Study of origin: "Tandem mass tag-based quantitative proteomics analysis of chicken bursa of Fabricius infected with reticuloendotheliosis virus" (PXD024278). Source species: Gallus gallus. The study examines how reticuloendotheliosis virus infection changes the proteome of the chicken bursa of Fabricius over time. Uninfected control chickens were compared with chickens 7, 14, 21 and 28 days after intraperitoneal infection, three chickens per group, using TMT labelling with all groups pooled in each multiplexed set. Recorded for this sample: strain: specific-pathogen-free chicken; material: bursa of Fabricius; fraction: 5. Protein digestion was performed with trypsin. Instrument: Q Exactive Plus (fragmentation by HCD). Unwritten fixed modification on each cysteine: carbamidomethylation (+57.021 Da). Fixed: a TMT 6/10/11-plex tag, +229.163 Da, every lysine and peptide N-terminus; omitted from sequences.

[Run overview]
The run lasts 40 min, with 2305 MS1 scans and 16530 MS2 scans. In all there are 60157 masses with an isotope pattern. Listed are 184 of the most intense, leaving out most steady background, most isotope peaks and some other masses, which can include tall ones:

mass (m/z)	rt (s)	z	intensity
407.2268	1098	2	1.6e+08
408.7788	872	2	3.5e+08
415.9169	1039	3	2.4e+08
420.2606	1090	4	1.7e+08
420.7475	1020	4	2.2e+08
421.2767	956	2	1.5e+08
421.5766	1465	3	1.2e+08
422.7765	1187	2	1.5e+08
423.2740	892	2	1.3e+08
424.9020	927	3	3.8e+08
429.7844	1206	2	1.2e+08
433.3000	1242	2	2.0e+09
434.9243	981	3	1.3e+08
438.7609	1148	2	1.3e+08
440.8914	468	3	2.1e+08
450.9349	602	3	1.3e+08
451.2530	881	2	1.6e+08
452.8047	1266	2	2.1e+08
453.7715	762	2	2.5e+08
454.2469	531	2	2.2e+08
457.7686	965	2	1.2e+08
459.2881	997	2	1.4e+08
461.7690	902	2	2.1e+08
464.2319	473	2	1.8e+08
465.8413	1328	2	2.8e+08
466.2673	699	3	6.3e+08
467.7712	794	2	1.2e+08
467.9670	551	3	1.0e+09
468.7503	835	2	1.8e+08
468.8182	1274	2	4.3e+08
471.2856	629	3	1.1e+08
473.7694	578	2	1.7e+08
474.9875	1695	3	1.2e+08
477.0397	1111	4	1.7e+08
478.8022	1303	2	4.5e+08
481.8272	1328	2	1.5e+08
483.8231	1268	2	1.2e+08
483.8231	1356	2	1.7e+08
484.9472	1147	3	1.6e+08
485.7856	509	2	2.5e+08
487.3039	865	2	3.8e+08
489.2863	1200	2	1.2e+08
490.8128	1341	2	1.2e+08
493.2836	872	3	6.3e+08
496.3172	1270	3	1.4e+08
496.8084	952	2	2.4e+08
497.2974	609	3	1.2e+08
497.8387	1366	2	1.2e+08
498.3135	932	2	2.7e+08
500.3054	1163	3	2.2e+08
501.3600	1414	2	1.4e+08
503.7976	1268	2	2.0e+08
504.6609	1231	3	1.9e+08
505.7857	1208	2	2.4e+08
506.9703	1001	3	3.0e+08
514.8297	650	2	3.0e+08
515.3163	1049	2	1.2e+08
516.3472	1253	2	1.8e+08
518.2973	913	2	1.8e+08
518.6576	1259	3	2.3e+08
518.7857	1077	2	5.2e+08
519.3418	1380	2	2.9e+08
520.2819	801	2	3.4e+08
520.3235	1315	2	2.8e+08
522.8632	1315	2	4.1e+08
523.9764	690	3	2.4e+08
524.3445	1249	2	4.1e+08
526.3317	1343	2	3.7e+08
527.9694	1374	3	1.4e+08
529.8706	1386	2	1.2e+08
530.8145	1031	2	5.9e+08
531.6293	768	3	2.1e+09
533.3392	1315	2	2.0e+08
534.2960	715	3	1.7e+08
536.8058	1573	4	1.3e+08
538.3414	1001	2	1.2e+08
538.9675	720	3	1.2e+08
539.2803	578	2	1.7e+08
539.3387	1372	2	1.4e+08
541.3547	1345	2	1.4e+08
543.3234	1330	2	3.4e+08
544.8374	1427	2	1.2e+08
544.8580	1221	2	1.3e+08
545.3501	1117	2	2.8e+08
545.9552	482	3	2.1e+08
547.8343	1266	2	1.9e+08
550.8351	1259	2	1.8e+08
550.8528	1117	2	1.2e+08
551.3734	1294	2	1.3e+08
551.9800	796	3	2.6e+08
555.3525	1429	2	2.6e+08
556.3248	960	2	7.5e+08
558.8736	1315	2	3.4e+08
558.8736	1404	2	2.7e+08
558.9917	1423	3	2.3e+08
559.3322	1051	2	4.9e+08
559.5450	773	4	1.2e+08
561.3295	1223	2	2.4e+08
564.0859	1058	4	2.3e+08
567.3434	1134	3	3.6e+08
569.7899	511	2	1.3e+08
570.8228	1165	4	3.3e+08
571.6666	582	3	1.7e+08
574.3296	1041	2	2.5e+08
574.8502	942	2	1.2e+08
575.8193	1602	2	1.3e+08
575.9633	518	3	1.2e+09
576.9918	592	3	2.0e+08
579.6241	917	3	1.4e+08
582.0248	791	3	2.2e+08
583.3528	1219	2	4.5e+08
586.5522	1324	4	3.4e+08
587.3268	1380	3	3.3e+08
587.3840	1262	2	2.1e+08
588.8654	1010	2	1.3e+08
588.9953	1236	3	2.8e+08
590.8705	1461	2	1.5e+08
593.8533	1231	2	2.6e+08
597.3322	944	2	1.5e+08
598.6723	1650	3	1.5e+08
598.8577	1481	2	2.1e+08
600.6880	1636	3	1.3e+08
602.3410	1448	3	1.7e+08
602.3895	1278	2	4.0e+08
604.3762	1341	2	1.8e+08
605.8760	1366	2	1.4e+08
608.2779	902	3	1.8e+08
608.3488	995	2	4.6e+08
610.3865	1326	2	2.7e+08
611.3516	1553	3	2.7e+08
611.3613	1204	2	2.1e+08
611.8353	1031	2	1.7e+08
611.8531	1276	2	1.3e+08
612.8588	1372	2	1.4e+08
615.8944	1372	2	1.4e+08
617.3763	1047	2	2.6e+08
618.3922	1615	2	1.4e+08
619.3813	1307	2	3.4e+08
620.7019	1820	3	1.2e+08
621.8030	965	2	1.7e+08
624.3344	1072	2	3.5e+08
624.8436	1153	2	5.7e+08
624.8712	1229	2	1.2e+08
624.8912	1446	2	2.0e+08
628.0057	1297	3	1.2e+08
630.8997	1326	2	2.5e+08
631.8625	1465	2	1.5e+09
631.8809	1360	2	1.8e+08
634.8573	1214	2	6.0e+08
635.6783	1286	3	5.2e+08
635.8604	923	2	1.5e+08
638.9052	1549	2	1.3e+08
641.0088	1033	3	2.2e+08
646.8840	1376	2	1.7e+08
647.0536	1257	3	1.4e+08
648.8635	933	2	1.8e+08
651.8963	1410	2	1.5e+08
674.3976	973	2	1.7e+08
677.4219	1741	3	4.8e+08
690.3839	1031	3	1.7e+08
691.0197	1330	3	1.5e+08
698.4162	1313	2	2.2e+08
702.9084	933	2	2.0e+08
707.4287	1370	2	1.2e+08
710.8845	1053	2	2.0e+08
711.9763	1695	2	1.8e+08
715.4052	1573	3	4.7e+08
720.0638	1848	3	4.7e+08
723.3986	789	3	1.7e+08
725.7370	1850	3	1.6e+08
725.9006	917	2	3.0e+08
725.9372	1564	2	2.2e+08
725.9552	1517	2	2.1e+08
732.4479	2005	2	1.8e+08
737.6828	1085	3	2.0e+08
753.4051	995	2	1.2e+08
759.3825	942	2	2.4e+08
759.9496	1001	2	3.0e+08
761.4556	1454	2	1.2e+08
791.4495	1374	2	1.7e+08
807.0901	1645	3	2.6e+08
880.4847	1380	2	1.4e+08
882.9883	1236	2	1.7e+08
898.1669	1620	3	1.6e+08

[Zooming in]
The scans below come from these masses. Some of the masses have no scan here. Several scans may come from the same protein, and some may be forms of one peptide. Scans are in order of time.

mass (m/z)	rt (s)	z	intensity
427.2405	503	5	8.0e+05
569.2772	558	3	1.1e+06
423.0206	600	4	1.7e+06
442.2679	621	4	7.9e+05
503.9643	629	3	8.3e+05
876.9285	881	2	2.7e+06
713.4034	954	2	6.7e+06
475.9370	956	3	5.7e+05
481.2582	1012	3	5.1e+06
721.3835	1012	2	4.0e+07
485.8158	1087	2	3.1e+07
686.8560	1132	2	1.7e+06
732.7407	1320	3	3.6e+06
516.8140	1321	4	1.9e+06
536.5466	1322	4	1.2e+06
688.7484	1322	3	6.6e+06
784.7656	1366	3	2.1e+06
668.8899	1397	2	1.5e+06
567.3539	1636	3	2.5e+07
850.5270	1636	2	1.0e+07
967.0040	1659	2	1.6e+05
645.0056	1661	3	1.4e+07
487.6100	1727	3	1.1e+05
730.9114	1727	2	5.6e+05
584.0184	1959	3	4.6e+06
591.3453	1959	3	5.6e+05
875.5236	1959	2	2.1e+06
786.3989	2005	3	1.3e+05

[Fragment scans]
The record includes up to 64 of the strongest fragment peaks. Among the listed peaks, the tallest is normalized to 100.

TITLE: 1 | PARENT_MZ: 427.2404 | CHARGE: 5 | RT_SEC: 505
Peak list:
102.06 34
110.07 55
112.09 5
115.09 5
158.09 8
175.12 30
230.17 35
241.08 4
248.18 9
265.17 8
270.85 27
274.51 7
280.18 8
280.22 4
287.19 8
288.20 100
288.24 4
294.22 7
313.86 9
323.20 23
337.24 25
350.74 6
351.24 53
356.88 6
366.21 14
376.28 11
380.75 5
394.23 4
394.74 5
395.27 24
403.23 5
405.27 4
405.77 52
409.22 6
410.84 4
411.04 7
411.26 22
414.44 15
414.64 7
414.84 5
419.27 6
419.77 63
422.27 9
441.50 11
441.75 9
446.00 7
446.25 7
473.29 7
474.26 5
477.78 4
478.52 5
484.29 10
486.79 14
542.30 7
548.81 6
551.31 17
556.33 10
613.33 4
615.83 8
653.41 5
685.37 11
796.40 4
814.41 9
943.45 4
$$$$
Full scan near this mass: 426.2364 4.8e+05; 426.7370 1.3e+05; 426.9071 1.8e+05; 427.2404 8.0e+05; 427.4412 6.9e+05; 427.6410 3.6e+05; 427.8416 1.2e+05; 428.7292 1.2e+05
Peptide call: KNHEEEM[+15.9949]KDLR (99%)
From: Keratin, type I cytoskeletal 10 (KRT10, P13645, Homo sapiens) (or a close relative), a common contaminant
Interpreted peaks:
102.06 → imm(E)
110.07 → imm(H)
112.09 → imm(R-NH3)
158.09 → y1-NH3
175.12 → y1
230.17 → cleaved tag
280.18 → b3+++
288.20 → y2
294.22 → b1++
323.20 → b4+++
351.24 → b2++
366.21 → b5+++
380.75 → y4++
403.23 → y3
409.22 → b6+++
411.26 → b3-NH3++
414.44 → precursor-CH4SO^5
414.64 → precursor-CH4SO^5 isotope
414.84 → precursor-CH4SO^5 2nd isotope
419.77 → b3++
484.29 → b4++
548.81 → b5++
613.33 → b6++

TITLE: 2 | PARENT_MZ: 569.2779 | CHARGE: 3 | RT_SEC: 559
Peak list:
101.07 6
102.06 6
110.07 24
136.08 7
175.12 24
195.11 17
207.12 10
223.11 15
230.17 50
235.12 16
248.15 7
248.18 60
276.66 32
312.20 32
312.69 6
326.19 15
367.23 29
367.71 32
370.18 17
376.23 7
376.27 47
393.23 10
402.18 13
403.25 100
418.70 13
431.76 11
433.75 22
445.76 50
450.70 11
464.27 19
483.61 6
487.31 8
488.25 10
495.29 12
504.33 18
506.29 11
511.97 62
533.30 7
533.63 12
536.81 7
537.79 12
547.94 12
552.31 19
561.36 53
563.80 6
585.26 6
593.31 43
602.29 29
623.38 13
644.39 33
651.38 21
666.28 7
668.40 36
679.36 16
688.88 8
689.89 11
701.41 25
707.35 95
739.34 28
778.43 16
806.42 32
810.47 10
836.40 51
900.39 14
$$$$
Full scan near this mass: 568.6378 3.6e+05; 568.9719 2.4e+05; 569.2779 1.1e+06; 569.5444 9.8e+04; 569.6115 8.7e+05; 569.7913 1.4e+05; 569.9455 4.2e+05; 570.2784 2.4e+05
Peptide call: YAENVPHNM[+15.9949]TER (99%)
From: General transcription factor IIH subunit 1 (GTF2H1, A0A8V1A588)
Interpreted peaks:
102.06 → imm(E)
110.07 → imm(H)
136.08 → imm(Y)
175.12 → y1
230.17 → cleaved tag
370.18 → y6-CH4SO++
393.23 → b1
402.18 → y6++
418.70 → y7-CH4SO++
450.70 → y7++
464.27 → b2
488.25 → y4-CH4SO
547.94 → precursor-CH4SO+++
593.31 → b3
602.29 → y5-CH4SO
666.28 → y5
679.36 → a4
707.35 → b4
739.34 → y6-CH4SO
778.43 → a5
806.42 → b5
836.40 → y7-CH4SO
900.39 → y7

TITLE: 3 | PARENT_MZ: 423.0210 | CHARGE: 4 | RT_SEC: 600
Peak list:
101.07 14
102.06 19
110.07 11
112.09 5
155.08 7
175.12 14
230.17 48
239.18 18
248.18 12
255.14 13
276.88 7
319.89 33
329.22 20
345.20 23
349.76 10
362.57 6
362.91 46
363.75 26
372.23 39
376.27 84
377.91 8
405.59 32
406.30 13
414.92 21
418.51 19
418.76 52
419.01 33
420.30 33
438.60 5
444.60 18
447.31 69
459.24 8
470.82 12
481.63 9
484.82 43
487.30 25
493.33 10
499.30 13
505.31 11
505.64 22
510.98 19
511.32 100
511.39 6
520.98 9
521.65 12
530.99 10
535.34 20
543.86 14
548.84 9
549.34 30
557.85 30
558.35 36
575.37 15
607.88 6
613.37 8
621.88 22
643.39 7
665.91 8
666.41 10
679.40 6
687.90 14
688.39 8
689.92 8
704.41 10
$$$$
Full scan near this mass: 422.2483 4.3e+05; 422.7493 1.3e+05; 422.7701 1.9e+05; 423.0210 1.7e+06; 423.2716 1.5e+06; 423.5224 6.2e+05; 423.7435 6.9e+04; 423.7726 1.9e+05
Peptide call: RKLEEQAK (50%); alternatively something unlisted (50%)
From: Src substrate protein p85 (CTTN1, Q01406), if the peptide is right
Interpreted peaks:
101.07 → imm(Q)
102.06 → imm(E)
112.09 → imm(R-NH3)
230.17 → cleaved tag
329.22 → b4+++
363.75 → b2-NH3++
372.23 → b5+++
376.27 → y1
414.92 → b6+++
418.51 → precursor-H2O++++
418.76 → precursor-NH3++++
419.01 → precursor-NH3++++ isotope
420.30 → b3-NH3++
438.60 → b7+++
447.31 → y2
484.82 → b4-NH3++
493.33 → b4++
548.84 → b5-H2O++
549.34 → b5-NH3++
557.85 → b5++
558.35 → y3-NH3
575.37 → y3
613.37 → b6-NH3++
621.88 → b6++
643.39 → y7-H2O++
704.41 → y4

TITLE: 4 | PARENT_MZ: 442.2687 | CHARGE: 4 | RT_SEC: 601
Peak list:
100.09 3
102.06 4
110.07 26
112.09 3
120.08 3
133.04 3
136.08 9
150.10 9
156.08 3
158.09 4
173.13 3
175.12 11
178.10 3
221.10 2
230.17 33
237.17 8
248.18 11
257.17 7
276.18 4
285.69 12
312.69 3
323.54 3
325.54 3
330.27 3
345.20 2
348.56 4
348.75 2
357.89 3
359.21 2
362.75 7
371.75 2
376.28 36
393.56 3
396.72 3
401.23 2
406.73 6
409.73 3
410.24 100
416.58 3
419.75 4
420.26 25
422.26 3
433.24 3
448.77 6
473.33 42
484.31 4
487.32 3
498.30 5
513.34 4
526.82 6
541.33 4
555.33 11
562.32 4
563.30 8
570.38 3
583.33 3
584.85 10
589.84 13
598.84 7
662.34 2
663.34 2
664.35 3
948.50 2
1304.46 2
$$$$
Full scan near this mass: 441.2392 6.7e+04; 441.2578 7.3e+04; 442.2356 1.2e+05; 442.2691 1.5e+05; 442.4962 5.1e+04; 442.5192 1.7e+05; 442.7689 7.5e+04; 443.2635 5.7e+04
Peptide call: KHN[+0.9840]GVGGSPPK (99%)
From: Paired amphipathic helix protein Sin3a (SIN3A, E1BX21)
Interpreted peaks:
110.07 → imm(H)
230.17 → cleaved tag
237.17 → y2++
285.69 → y3++
362.75 → b2++
376.28 → y1
420.26 → b3++
448.77 → b4++
473.33 → y2
498.30 → b5++
526.82 → b6++
555.33 → b7++
570.38 → y3
589.84 → b8-H2O++
598.84 → b8++

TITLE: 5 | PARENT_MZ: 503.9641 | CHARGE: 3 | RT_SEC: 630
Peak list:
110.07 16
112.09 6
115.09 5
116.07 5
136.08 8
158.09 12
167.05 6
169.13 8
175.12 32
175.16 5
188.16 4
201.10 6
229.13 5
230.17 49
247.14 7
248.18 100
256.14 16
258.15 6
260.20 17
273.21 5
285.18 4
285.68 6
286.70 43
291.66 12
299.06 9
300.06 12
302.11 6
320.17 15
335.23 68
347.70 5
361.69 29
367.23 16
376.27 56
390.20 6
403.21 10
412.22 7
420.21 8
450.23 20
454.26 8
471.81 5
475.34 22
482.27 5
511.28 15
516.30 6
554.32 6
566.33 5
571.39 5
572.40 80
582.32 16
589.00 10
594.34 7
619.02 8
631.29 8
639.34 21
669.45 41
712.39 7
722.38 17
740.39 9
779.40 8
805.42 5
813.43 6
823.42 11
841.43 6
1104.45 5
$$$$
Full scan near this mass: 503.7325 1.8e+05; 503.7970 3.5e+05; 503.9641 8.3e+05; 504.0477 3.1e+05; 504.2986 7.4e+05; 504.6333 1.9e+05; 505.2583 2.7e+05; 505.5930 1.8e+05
Peptide call: HSGAGTTPPVK (99%)
From: Paired amphipathic helix protein Sin3a (SIN3A, E1BX21)
Interpreted peaks:
110.07 → imm(H)
230.17 → cleaved tag
247.14 → b3-H2O++
256.14 → b3++
286.70 → y3++
291.66 → b4++
320.17 → b5++
335.23 → y4++
361.69 → b6-H2O++
367.23 → b1
376.27 → y1
412.22 → b7-H2O++
454.26 → b2
475.34 → y2
511.28 → b3
554.32 → a4
572.40 → y3
582.32 → b4
639.34 → b5
669.45 → y4
712.39 → a6
722.38 → b6-H2O
740.39 → b6
813.43 → a7
823.42 → b7-H2O
841.43 → b7

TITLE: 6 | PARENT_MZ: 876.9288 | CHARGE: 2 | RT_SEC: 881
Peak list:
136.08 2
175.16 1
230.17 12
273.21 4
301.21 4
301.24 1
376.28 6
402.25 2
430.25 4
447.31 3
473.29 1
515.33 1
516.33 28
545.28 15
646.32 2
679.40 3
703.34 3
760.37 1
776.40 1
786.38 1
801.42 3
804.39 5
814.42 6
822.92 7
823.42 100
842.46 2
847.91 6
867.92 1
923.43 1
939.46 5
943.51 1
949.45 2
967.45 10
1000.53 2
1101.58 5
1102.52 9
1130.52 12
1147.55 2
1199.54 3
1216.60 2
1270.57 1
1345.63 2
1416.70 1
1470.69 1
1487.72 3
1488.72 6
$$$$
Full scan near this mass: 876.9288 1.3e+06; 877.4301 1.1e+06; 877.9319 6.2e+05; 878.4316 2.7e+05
Peptide call: unassigned

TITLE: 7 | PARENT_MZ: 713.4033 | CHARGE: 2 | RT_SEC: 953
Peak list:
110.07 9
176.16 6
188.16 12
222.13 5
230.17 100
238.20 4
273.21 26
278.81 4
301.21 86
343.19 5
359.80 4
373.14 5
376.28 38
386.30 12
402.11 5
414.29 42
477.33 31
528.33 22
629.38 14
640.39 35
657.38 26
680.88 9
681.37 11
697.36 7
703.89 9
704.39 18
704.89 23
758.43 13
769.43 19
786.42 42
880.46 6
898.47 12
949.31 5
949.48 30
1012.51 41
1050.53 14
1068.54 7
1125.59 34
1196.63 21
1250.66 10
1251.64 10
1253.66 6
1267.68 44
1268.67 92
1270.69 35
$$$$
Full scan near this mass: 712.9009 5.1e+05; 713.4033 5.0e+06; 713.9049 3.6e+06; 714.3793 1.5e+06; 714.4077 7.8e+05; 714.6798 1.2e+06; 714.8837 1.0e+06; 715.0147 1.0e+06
Peptide call: AINEEYTK (99%)
From: Spartin (SPG20, A0A8V0XY54)
Interpreted peaks:
230.17 → cleaved tag
273.21 → a1
301.21 → b1
373.14 → internal NEE
376.28 → y1
386.30 → a2
414.29 → b2
477.33 → y2
528.33 → b3
629.38 → a4
640.39 → y3
657.38 → b4
704.39 → precursor-H2O++
704.89 → precursor-NH3++
758.43 → a5
769.43 → y4
786.42 → b5
880.46 → y5-H2O
898.47 → y5
949.48 → b6
1012.51 → y6
1050.53 → b7
1125.59 → y7

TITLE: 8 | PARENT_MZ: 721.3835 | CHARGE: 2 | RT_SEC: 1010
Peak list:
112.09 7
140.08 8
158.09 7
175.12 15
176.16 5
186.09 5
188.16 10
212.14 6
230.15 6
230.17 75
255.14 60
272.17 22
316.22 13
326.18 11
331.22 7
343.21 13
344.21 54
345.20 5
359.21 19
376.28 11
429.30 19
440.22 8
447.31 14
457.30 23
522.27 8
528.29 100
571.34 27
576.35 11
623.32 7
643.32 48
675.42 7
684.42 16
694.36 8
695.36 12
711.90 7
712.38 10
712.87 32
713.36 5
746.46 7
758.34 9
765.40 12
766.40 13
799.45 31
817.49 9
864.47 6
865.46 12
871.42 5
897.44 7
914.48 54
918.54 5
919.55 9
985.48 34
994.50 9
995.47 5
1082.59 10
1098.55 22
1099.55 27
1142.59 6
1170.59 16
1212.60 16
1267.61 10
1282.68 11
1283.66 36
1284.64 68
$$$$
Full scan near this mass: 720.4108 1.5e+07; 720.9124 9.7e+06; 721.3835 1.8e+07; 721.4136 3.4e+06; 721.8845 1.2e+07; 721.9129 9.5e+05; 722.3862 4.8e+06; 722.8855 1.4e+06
Peptide call: NINLDDANAPR (99%)
From: Cold shock domain-containing protein E1 (CSDE1, A0A8V0ZY56)
Interpreted peaks:
112.09 → imm(R-NH3)
158.09 → y1-NH3
175.12 → y1
186.09 → internal AN
230.17 → cleaved tag
255.14 → y2-NH3
272.17 → y2
316.22 → a1
326.18 → y3-NH3
343.21 → y3
344.21 → b1
429.30 → a2
440.22 → y4-NH3
457.30 → b2
528.29 → y5
571.34 → b3
643.32 → y6
684.42 → b4
712.38 → precursor-H2O++
712.87 → precursor-NH3++
758.34 → y7
799.45 → b5
871.42 → y8
897.44 → b6-NH3
914.48 → b6
985.48 → y9
1098.55 → y10
1099.55 → b8
1170.59 → b9
Apparently also in the isolation window: EYTAAVEAK, charge 2, m/z 720.41; its peaks: y1 376.28, y2 447.31, b2 522.27, y3 576.35, b3 623.32, y4 675.42, b4 694.36, y5 746.46, b5 765.40, b6 864.47, y7 918.54

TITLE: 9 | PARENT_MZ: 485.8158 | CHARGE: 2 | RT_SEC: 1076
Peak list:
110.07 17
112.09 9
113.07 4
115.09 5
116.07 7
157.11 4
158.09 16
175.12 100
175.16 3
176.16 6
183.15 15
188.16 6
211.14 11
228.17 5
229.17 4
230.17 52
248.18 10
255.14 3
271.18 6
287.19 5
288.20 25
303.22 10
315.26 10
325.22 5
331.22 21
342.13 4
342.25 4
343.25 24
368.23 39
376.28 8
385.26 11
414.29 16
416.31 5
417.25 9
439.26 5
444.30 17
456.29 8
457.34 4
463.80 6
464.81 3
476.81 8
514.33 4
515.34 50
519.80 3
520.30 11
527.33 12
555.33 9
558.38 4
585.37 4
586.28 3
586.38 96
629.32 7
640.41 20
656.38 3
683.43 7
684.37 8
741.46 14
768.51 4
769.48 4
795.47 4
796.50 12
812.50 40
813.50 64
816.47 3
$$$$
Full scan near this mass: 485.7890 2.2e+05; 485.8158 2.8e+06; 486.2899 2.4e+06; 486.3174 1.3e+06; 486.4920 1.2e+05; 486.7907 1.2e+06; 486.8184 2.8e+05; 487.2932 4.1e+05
Peptide call: TLAAPLR (99%)
From: Ig-like domain-containing protein (TPPNR1L, A0A8V0YKX8)
Interpreted peaks:
112.09 → imm(R-NH3)
157.11 → y1-H2O
158.09 → y1-NH3
175.12 → y1
183.15 → internal PL-CO
211.14 → internal PL
230.17 → cleaved tag
271.18 → y2-NH3
288.20 → y2
303.22 → a1
331.22 → b1
368.23 → y3-NH3
385.26 → y3
416.31 → a2
439.26 → y4-NH3
444.30 → b2
456.29 → y4
476.81 → precursor-H2O++
515.34 → b3
527.33 → y5
558.38 → a4
586.38 → b4
640.41 → y6
683.43 → b5

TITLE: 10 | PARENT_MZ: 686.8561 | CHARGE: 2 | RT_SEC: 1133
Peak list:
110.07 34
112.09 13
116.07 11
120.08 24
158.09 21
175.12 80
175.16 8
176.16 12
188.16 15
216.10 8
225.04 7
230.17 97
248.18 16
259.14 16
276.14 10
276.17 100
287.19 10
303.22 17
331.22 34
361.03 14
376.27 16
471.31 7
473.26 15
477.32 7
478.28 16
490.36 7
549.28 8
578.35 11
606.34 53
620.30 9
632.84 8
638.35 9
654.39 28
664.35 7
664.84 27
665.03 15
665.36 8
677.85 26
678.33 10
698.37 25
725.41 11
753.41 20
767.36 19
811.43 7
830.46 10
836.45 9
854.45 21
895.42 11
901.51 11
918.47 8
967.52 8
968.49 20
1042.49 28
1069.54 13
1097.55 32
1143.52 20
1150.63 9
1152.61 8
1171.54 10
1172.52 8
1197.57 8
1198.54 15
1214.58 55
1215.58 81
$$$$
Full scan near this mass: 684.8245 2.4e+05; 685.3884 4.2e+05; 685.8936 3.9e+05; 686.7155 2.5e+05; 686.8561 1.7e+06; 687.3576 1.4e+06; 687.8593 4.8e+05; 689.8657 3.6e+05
Peptide call: TFQFTNETR (99%)
From: Cold shock domain-containing protein E1 (CSDE1, A0A8V0ZY56)
Interpreted peaks:
112.09 → imm(R-NH3)
120.08 → imm(F)
158.09 → y1-NH3
175.12 → y1
216.10 → internal TN
230.17 → cleaved tag
259.14 → y2-NH3
276.17 → y2
303.22 → a1
331.22 → b1
478.28 → b2
578.35 → a3
606.34 → b3
620.30 → y5
677.85 → precursor-H2O++
678.33 → precursor-NH3++
725.41 → a4
753.41 → b4
767.36 → y6
836.45 → b5-H2O
854.45 → b5
895.42 → y7
968.49 → b6
1042.49 → y8
1069.54 → a7
1097.55 → b7

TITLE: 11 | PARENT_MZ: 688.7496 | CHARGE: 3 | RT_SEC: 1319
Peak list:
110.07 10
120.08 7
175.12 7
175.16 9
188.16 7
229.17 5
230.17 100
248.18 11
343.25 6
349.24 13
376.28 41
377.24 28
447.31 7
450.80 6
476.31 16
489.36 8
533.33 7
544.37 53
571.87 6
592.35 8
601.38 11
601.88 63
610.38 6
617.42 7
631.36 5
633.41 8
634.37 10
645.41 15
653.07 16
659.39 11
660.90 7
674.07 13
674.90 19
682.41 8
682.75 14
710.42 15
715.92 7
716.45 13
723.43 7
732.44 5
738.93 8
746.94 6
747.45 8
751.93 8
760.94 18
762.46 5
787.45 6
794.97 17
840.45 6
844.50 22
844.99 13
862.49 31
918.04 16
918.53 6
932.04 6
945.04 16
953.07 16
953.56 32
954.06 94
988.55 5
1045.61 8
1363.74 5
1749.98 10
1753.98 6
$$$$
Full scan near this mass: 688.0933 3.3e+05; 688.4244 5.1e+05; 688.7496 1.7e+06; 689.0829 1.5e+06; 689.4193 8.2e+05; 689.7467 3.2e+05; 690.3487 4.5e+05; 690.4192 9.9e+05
Peptide call: FVGTIDKEATPAK (99%)
From: Cold shock domain-containing protein E1 (CSDE1, A0A8V0ZY56)
Interpreted peaks:
120.08 → imm(F)
230.17 → cleaved tag
349.24 → a1
376.28 → y1
377.24 → b1
447.31 → y2
476.31 → b2
533.33 → b3
544.37 → y3
601.88 → y7++
610.38 → b7++
634.37 → b4
645.41 → y4
659.39 → y8++
674.90 → b8++
682.75 → precursor-H2O+++
710.42 → b9++
716.45 → y5
751.93 → b10-H2O++
760.94 → b10++
794.97 → y11++
844.50 → y12++
844.99 → b12++
862.49 → b6

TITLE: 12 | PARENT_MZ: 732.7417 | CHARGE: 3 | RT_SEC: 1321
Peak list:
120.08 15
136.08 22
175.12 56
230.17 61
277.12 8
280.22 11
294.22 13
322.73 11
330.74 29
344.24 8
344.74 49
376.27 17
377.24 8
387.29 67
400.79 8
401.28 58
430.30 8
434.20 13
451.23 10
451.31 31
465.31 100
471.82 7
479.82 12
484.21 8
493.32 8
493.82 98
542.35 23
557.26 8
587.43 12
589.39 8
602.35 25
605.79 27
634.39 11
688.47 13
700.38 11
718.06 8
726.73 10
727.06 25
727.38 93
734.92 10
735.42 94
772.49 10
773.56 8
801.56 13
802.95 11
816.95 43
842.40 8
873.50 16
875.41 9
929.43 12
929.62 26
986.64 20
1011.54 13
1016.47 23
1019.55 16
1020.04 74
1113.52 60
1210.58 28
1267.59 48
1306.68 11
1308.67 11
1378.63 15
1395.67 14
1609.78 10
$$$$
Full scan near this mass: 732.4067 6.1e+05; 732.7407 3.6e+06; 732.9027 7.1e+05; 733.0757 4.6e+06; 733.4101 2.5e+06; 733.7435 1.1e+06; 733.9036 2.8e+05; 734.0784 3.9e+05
Peptide call: KTIQGPPSSDYIFER (99%)
From: Ornithine aminotransferase (OAT, Q5ZJ29)
Interpreted peaks:
120.08 → imm(F)
136.08 → imm(Y)
175.12 → y1
230.17 → cleaved tag
277.12 → internal FE
294.22 → b1++
344.74 → b2++
401.28 → b3++
434.20 → y3-NH3
451.23 → y3
465.31 → b4++
484.21 → internal PPSSD
493.82 → b5++
542.35 → b6++
557.26 → y9++
587.43 → b1
605.79 → y10++
634.39 → b8++
688.47 → b2
726.73 → precursor-H2O+++
727.06 → precursor-NH3+++
727.38 → y5
735.42 → b10++
773.56 → a3
801.56 → b3
816.95 → b11++
842.40 → y6
873.50 → b12++
929.43 → y7
929.62 → b4
986.64 → b5
1011.54 → b14++
1016.47 → y8
1113.52 → y9
1210.58 → y10
1267.59 → y11
1378.63 → y12-NH3
1609.78 → y14

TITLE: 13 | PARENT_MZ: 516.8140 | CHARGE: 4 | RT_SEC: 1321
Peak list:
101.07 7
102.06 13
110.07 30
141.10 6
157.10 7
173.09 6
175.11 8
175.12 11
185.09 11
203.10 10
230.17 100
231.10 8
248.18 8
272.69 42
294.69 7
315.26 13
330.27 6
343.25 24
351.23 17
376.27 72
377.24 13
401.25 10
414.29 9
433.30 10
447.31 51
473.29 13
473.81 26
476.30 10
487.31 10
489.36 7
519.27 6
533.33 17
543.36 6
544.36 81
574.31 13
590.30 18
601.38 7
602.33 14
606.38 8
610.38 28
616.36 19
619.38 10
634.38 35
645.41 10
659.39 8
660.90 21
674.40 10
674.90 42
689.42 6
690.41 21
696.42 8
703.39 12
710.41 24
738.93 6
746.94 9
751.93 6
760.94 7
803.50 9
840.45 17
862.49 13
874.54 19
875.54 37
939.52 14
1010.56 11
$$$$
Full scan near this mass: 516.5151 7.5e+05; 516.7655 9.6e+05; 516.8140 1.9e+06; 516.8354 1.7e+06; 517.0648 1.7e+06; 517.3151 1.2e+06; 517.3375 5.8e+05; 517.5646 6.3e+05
The same neutral mass as scan 11, in a different charge state and at about the same time. Recurring here: scan 11's b8++, b9++, b10++, y1, y2, y3, y4 and y8++.
Peptide call: FVGTIDKEATPAK (99%)
From: Cold shock domain-containing protein E1 (CSDE1, A0A8V0ZY56)
Interpreted peaks:
102.06 → imm(E)
157.10 → internal VG
173.09 → internal AT
230.17 → cleaved tag
272.69 → y3++
376.27 → y1
377.24 → b1
447.31 → y2
473.29 → internal DK
476.30 → b2
487.31 → internal KE
533.33 → b3
544.36 → y3
602.33 → internal DKE
606.38 → a4
610.38 → b7++
616.36 → b4-H2O
634.38 → b4
645.41 → y4
659.39 → y8++
674.90 → b8++
710.41 → b9++
751.93 → b10-H2O++
760.94 → b10++

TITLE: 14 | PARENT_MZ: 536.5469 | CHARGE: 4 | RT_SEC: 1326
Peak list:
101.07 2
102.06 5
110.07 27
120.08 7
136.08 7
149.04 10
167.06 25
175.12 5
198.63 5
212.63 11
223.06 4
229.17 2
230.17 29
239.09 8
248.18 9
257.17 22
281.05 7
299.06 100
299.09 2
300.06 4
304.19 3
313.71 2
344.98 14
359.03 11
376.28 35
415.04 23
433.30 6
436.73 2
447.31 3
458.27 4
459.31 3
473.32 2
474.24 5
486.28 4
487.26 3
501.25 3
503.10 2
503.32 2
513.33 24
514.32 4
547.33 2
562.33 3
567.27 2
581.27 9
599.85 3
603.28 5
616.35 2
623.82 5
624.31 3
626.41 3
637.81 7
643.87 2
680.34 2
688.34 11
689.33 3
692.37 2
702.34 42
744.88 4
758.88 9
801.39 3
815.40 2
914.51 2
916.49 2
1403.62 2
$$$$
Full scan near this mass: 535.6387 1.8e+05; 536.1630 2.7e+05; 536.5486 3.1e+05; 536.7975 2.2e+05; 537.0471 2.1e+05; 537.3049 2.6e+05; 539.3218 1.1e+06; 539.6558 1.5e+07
Peptide call: EDEIRECIEIIHK via the M+1 peak (99%)
From: Ornithine aminotransferase (OAT, Q5ZJ29)
Interpreted peaks:
102.06 → imm(E)
110.07 → imm(H)
230.17 → cleaved tag
257.17 → y2++
313.71 → y3++
376.28 → y1
436.73 → b5++
474.24 → b2
501.25 → b6++
513.33 → y2
562.33 → y7-H2O++
581.27 → b7++
603.28 → b3
637.81 → b8++
702.34 → b9++
758.88 → b10++

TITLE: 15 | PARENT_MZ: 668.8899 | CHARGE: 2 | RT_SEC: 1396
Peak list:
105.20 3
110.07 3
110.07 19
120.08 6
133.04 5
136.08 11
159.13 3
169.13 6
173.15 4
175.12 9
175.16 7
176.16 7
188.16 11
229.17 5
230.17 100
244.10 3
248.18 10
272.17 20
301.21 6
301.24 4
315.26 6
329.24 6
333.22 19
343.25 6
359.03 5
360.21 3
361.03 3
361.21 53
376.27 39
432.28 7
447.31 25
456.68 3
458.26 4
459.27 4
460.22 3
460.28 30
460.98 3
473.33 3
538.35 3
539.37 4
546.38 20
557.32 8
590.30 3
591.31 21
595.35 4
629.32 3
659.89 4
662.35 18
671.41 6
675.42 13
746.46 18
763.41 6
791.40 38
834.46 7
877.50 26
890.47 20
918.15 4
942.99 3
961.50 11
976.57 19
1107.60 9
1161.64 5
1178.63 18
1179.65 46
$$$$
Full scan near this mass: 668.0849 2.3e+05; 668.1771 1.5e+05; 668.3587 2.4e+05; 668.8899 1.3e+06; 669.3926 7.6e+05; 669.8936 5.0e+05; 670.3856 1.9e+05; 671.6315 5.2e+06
Peptide call: MVMAEVAK (99%)
From: 1-acyl-sn-glycerol-3-phosphate acyltransferase (AGPAT2, A0A8V1AKE3)
Interpreted peaks:
230.17 → cleaved tag
333.22 → a1
361.21 → b1
376.27 → y1
432.28 → a2
447.31 → y2
460.28 → b2
546.38 → y3
591.31 → b3
659.89 → precursor-H2O++
662.35 → b4
675.42 → y4
746.46 → y5
763.41 → a5
791.40 → b5
877.50 → y6
890.47 → b6
961.50 → b7
976.57 → y7

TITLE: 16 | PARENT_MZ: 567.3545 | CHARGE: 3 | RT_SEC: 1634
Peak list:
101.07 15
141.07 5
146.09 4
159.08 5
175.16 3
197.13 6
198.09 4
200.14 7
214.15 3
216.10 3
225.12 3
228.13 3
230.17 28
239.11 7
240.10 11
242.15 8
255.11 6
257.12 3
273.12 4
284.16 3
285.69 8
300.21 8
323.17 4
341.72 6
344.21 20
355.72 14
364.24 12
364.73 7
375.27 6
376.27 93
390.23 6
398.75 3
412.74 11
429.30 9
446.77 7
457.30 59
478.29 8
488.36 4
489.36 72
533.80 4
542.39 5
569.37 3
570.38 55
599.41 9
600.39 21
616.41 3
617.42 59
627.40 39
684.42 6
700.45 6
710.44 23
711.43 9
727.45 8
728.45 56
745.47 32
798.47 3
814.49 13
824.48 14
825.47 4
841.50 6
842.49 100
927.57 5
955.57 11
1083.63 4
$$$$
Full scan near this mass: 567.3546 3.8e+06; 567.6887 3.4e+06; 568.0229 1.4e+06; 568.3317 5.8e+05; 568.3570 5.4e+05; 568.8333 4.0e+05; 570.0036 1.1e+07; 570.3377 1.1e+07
Peptide call: NLLGTNIQQLK (99%)
From: Mesothelin like (MSLNL, A0A8V0Z6F8)
Interpreted peaks:
101.07 → imm(Q)
141.07 → internal GT-H2O
159.08 → internal GT
198.09 → internal TN-H2O
200.14 → internal NI-CO
214.15 → internal IQ-CO
216.10 → internal TN
228.13 → internal NI
230.17 → cleaved tag
242.15 → internal IQ
255.11 → internal GTN-H2O
257.12 → internal QQ
273.12 → internal GTN
344.21 → b1
376.27 → y1
429.30 → a2
457.30 → b2
478.29 → y6-NH3++
489.36 → y2
542.39 → a3
570.38 → b3
599.41 → y3-H2O
600.39 → y3-NH3
617.42 → y3
627.40 → b4
700.45 → a5
710.44 → b5-H2O
711.43 → b5-NH3
728.45 → b5
745.47 → y4
814.49 → a6
824.48 → b6-H2O
825.47 → b6-NH3
842.49 → b6
927.57 → a7
955.57 → b7
1083.63 → b8

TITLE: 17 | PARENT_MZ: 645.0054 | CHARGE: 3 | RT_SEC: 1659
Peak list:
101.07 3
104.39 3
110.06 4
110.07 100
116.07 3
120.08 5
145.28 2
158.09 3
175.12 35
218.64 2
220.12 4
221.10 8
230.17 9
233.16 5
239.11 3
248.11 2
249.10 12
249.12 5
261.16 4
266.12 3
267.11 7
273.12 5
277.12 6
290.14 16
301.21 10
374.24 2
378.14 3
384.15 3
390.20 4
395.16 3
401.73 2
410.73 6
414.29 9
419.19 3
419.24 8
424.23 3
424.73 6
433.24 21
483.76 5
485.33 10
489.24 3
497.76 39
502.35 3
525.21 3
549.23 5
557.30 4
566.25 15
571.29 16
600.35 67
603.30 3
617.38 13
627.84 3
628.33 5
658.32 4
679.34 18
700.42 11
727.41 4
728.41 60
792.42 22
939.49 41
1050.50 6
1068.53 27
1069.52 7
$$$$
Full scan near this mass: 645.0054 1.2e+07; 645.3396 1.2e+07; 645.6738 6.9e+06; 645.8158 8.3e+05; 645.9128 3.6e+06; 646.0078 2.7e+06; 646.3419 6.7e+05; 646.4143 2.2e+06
Peptide call: ALADQHEFLIFEDR (99%)
From: Uridine 5'-monophosphate synthase (RCJMB04_1g10, Q5ZMR2)
Interpreted peaks:
101.07 → imm(Q)
110.07 → imm(H)
120.08 → imm(F)
158.09 → y1-NH3
175.12 → y1
230.17 → cleaved tag
233.16 → internal FL-CO
239.11 → internal HE-CO
249.10 → internal HE-H2O
261.16 → internal FL
266.12 → internal QH
267.11 → internal HE
273.12 → y2-NH3
277.12 → internal EF
290.14 → y2
301.21 → b1
374.24 → internal FLI
390.20 → internal EFL
395.16 → internal QHE
414.29 → b2
419.19 → y3
424.23 → b6-H2O++
424.73 → b6-NH3++
433.24 → b6++
485.33 → b3
489.24 → b7-NH3++
497.76 → b7++
549.23 → y4-NH3
566.25 → y4
571.29 → b8++
600.35 → b4
603.30 → y9++
627.84 → b9++
628.33 → b9++ isotope
658.32 → y10-H2O++
679.34 → y5
700.42 → a5
728.41 → b5
792.42 → y6
939.49 → y7
1068.53 → y8

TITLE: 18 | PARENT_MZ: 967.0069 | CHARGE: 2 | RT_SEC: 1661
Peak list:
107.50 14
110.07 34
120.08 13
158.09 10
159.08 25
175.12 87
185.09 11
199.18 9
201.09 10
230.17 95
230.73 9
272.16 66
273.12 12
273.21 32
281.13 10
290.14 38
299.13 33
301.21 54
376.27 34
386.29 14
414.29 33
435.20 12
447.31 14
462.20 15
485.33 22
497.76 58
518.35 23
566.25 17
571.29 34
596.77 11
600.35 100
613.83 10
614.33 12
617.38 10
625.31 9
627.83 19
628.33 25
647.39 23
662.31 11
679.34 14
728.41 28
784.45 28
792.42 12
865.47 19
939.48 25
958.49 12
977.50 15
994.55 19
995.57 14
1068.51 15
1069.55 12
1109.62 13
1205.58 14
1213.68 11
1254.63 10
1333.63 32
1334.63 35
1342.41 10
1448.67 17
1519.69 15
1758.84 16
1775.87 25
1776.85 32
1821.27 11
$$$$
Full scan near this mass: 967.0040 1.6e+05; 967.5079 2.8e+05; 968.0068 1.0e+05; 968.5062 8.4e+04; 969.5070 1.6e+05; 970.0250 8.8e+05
The same neutral mass as scan 17, in a different charge state and at about the same time. Recurring here: that scan's b8++, b9++, y1, y2, y4, y5, y6 and y7.
Peptide call: ALADQHEFLIFEDR (99%)
From: Uridine 5'-monophosphate synthase (RCJMB04_1g10, Q5ZMR2)
Interpreted peaks:
110.07 → imm(H)
120.08 → imm(F)
158.09 → y1-NH3
175.12 → y1
230.17 → cleaved tag
273.12 → y2-NH3
273.21 → a1
290.14 → y2
301.21 → b1
386.29 → a2
414.29 → b2
485.33 → b3
497.76 → b7++
566.25 → y4
571.29 → b8++
600.35 → b4
627.83 → b9++
628.33 → b9++ isotope
662.31 → y5-NH3
679.34 → y5
728.41 → b5
792.42 → y6
865.47 → b6
939.48 → y7
958.49 → precursor-NH3++
977.50 → b7-NH3
1205.58 → y9
1448.67 → y11

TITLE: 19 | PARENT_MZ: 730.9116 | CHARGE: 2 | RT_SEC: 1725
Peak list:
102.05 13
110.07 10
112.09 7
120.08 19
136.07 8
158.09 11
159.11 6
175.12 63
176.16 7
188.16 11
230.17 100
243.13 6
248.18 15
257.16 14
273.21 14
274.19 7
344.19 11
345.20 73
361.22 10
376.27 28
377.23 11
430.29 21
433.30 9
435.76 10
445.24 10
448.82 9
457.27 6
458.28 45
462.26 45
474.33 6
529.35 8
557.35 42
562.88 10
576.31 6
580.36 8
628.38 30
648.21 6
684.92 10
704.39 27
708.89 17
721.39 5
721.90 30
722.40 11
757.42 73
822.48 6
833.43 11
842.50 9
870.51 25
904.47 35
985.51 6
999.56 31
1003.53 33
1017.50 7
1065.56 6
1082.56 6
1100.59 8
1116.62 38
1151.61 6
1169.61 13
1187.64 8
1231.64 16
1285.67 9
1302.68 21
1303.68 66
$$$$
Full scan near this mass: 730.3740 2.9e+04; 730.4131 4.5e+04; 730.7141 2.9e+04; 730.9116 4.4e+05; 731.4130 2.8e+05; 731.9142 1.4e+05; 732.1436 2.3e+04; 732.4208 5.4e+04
Peptide call: DLVAELETSVR (99%)
From: Alpha-L-fucosidase (FUCA2, E1BS94)
Interpreted peaks:
102.05 → imm(E)
112.09 → imm(R-NH3)
158.09 → y1-NH3
175.12 → y1
230.17 → cleaved tag
243.13 → internal EL
257.16 → y2-NH3
274.19 → y2
344.19 → y3-NH3
345.20 → b1
361.22 → y3
430.29 → a2
445.24 → y4-NH3
458.28 → b2
462.26 → y4
529.35 → a3
557.35 → b3
628.38 → b4
704.39 → y6
721.90 → precursor-H2O++
722.40 → precursor-NH3++
757.42 → b5
833.43 → y7
870.51 → b6
904.47 → y8
999.56 → b7
1003.53 → y9
1100.59 → b8
1116.62 → y10
1169.61 → b9-H2O

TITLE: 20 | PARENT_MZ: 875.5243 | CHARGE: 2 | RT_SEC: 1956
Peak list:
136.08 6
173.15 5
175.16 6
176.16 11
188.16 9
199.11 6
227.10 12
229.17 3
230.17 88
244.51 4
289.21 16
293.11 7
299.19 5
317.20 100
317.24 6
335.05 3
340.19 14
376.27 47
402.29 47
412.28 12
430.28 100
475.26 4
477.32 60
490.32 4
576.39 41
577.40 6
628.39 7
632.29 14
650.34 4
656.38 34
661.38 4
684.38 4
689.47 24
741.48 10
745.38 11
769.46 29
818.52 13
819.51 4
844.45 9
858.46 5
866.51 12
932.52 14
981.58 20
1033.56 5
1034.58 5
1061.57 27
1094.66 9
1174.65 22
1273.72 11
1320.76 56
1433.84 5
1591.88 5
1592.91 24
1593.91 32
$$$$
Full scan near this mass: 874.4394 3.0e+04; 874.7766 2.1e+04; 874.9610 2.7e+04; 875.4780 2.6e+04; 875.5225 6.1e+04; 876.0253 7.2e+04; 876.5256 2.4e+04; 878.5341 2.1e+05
Peptide call: SLPELYEIVTK (99%)
From: Alpha-L-fucosidase (FUCA2, E1BS94)
Interpreted peaks:
136.08 → imm(Y)
199.11 → internal PE-CO
227.10 → internal PE
230.17 → cleaved tag
289.21 → a1
293.11 → internal YE
317.20 → b1
340.19 → internal LPE
376.27 → y1
402.29 → a2
412.28 → b2-H2O
430.28 → b2
477.32 → y2
576.39 → y3
632.29 → internal PELYE
656.38 → b4
689.47 → y4
745.38 → internal PELYEI
769.46 → b5
818.52 → y5
866.51 → precursor-H2O++
932.52 → b6
981.58 → y6
1061.57 → b7
1094.66 → y7
1174.65 → b8
1273.72 → b9
1320.76 → y9
1433.84 → y10

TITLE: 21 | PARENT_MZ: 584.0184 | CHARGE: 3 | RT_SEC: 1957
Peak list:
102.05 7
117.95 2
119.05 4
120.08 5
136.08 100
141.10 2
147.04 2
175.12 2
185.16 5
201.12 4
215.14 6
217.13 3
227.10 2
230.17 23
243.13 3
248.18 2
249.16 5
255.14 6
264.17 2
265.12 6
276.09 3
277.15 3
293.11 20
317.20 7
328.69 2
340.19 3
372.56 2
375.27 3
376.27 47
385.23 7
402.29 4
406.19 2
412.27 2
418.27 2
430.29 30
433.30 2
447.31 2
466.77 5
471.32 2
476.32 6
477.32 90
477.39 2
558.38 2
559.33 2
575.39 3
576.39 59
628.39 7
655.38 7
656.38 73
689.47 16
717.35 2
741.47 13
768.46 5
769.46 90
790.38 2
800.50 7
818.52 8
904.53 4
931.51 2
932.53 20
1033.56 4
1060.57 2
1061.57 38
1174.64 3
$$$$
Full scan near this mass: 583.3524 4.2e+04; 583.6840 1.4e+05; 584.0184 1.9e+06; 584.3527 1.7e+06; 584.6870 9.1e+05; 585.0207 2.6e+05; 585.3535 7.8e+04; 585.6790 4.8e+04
Same neutral mass as scan 20, in a different charge state and at about the same time. Shared peaks include that scan's b5, b6, b7, y1, y2, y3, y4 and y5.
Peptide call: SLPELYEIVTK (99%)
From: Alpha-L-fucosidase (FUCA2, E1BS94)
Interpreted peaks:
102.05 → imm(E)
136.08 → imm(Y)
201.12 → internal VT
215.14 → internal EL-CO
227.10 → internal PE
230.17 → cleaved tag
243.13 → internal EL
249.16 → internal LY-CO
265.12 → internal YE-CO
277.15 → internal LY
293.11 → internal YE
317.20 → b1
340.19 → internal LPE
376.27 → y1
402.29 → a2
406.19 → internal ELY
412.27 → b2-H2O
430.29 → b2
477.32 → y2
558.38 → y3-H2O
576.39 → y3
628.39 → a4
656.38 → b4
689.47 → y4
741.47 → a5
769.46 → b5
800.50 → y5-H2O
818.52 → y5
904.53 → a6
932.53 → b6
1061.57 → b7

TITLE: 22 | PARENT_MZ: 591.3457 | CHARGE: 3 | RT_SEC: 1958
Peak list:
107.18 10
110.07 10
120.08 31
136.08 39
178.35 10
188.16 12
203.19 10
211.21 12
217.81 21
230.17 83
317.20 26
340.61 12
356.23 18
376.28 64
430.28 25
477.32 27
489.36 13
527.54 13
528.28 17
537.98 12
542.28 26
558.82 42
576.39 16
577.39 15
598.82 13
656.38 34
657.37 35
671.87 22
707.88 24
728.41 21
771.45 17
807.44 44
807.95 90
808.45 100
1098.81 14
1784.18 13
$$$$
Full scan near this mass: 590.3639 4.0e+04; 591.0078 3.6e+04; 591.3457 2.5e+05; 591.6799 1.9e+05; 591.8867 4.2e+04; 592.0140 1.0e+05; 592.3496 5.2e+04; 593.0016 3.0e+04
Compared with scan 20, the neutral mass is about 21.98 Da heavier. Recurring here: scan 20's b1, b2, b4, y1, y2 and y3.
Peptide call: SLPELYEIVTK plus a sodium ion in place of a proton (+21.982 Da), site not determined (90%)
From: Alpha-L-fucosidase (FUCA2, E1BS94)
Interpreted peaks:
136.08 → imm(Y)
230.17 → cleaved tag
317.20 → b1
376.28 → y1
430.28 → b2
477.32 → y2
558.82 → y7++
576.39 → y3
656.38 → b4
671.87 → y9++
728.41 → y10++

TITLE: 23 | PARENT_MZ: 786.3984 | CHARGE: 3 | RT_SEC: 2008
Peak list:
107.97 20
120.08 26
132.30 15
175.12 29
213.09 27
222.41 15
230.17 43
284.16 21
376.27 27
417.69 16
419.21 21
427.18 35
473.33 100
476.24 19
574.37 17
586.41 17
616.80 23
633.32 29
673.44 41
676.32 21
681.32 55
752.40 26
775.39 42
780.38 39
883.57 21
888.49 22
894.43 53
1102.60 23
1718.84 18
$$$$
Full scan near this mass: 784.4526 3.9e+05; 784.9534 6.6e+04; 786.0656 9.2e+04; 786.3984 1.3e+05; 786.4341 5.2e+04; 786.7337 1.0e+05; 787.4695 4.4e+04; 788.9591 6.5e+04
Peptide call: MTGGGFGGCTVTLLVAEATER via the M+1 peak (90%)
From: Galactokinase (GALK1, A0A8V1AMB6)
Interpreted peaks:
120.08 → imm(F)
175.12 → y1
230.17 → cleaved tag
476.24 → y4
633.32 → b5
676.32 → y6
775.39 → y7
780.38 → b6
894.43 → b8
1102.60 → y10

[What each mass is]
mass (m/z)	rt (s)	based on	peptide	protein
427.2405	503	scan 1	KNHEEEM[+15.9949]KDLR	KRT10 of Homo sapiens (or a close relative), a contaminant
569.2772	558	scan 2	YAENVPHNM[+15.9949]TER	GTF2H1
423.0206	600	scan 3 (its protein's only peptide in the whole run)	RKLEEQAK (only a guess)	CTTN1, if the peptide is right (rests on one peptide)
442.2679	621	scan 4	KHN[+0.9840]GVGGSPPK	SIN3A
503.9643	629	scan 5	HSGAGTTPPVK	SIN3A
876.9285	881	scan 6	no label	-
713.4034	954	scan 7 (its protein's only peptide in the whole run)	AINEEYTK	SPG20 (rests on one peptide)
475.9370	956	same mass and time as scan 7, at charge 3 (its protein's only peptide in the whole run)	AINEEYTK	SPG20 (rests on one peptide)
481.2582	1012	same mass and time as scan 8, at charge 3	NINLDDANAPR	CSDE1
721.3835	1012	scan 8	NINLDDANAPR	CSDE1
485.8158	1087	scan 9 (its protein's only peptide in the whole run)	TLAAPLR	TPPNR1L (rests on one peptide)
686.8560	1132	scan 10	TFQFTNETR	CSDE1
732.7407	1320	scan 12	KTIQGPPSSDYIFER	OAT
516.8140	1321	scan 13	FVGTIDKEATPAK	CSDE1
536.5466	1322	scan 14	EDEIRECIEIIHK via the M+1 peak	OAT
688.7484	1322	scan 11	FVGTIDKEATPAK	CSDE1
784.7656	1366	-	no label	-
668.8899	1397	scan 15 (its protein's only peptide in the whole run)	MVMAEVAK	AGPAT2 (rests on one peptide)
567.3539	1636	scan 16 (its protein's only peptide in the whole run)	NLLGTNIQQLK	MSLNL (rests on one peptide)
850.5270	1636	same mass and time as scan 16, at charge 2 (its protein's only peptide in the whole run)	NLLGTNIQQLK	MSLNL (rests on one peptide)
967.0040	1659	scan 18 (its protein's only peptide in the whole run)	ALADQHEFLIFEDR	Uridine 5'-monophosphate synthase (Q5ZMR2) (rests on one peptide)
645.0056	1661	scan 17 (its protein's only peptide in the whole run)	ALADQHEFLIFEDR	Uridine 5'-monophosphate synthase (Q5ZMR2) (rests on one peptide)
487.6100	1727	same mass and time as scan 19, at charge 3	DLVAELETSVR	FUCA2
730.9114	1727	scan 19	DLVAELETSVR	FUCA2
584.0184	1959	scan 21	SLPELYEIVTK	FUCA2
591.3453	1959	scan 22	SLPELYEIVTK and a sodium ion in place of a proton (+21.982 Da), position not fixed by the fragments	FUCA2
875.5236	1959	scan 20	SLPELYEIVTK	FUCA2
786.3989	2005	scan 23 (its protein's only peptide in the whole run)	MTGGGFGGCTVTLLVAEATER via the M+1 peak	GALK1 (rests on one peptide)

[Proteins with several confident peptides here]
- Scans 4 and 5: 2 peptides of Paired amphipathic helix protein Sin3a (SIN3A, E1BX21). These scans cover residues 430-440 and 854-864 of its 1274 residues.
- Scans 8, 10, 11 and 13: 3 peptides of Cold shock domain-containing protein E1 (CSDE1, A0A8V0ZY56). These scans cover residues 340-348, 428-440 and 757-767 of its 796 residues.
- Scans 12 and 14: 2 peptides of Ornithine aminotransferase (OAT, Q5ZJ29). These scans cover residues 32-46 and 422-434 of its 439 residues.
- Scans 19, 20, 21 and 22: 2 peptides of Alpha-L-fucosidase (FUCA2, E1BS94). These scans cover residues 149-159 and 198-208 of its 456 residues.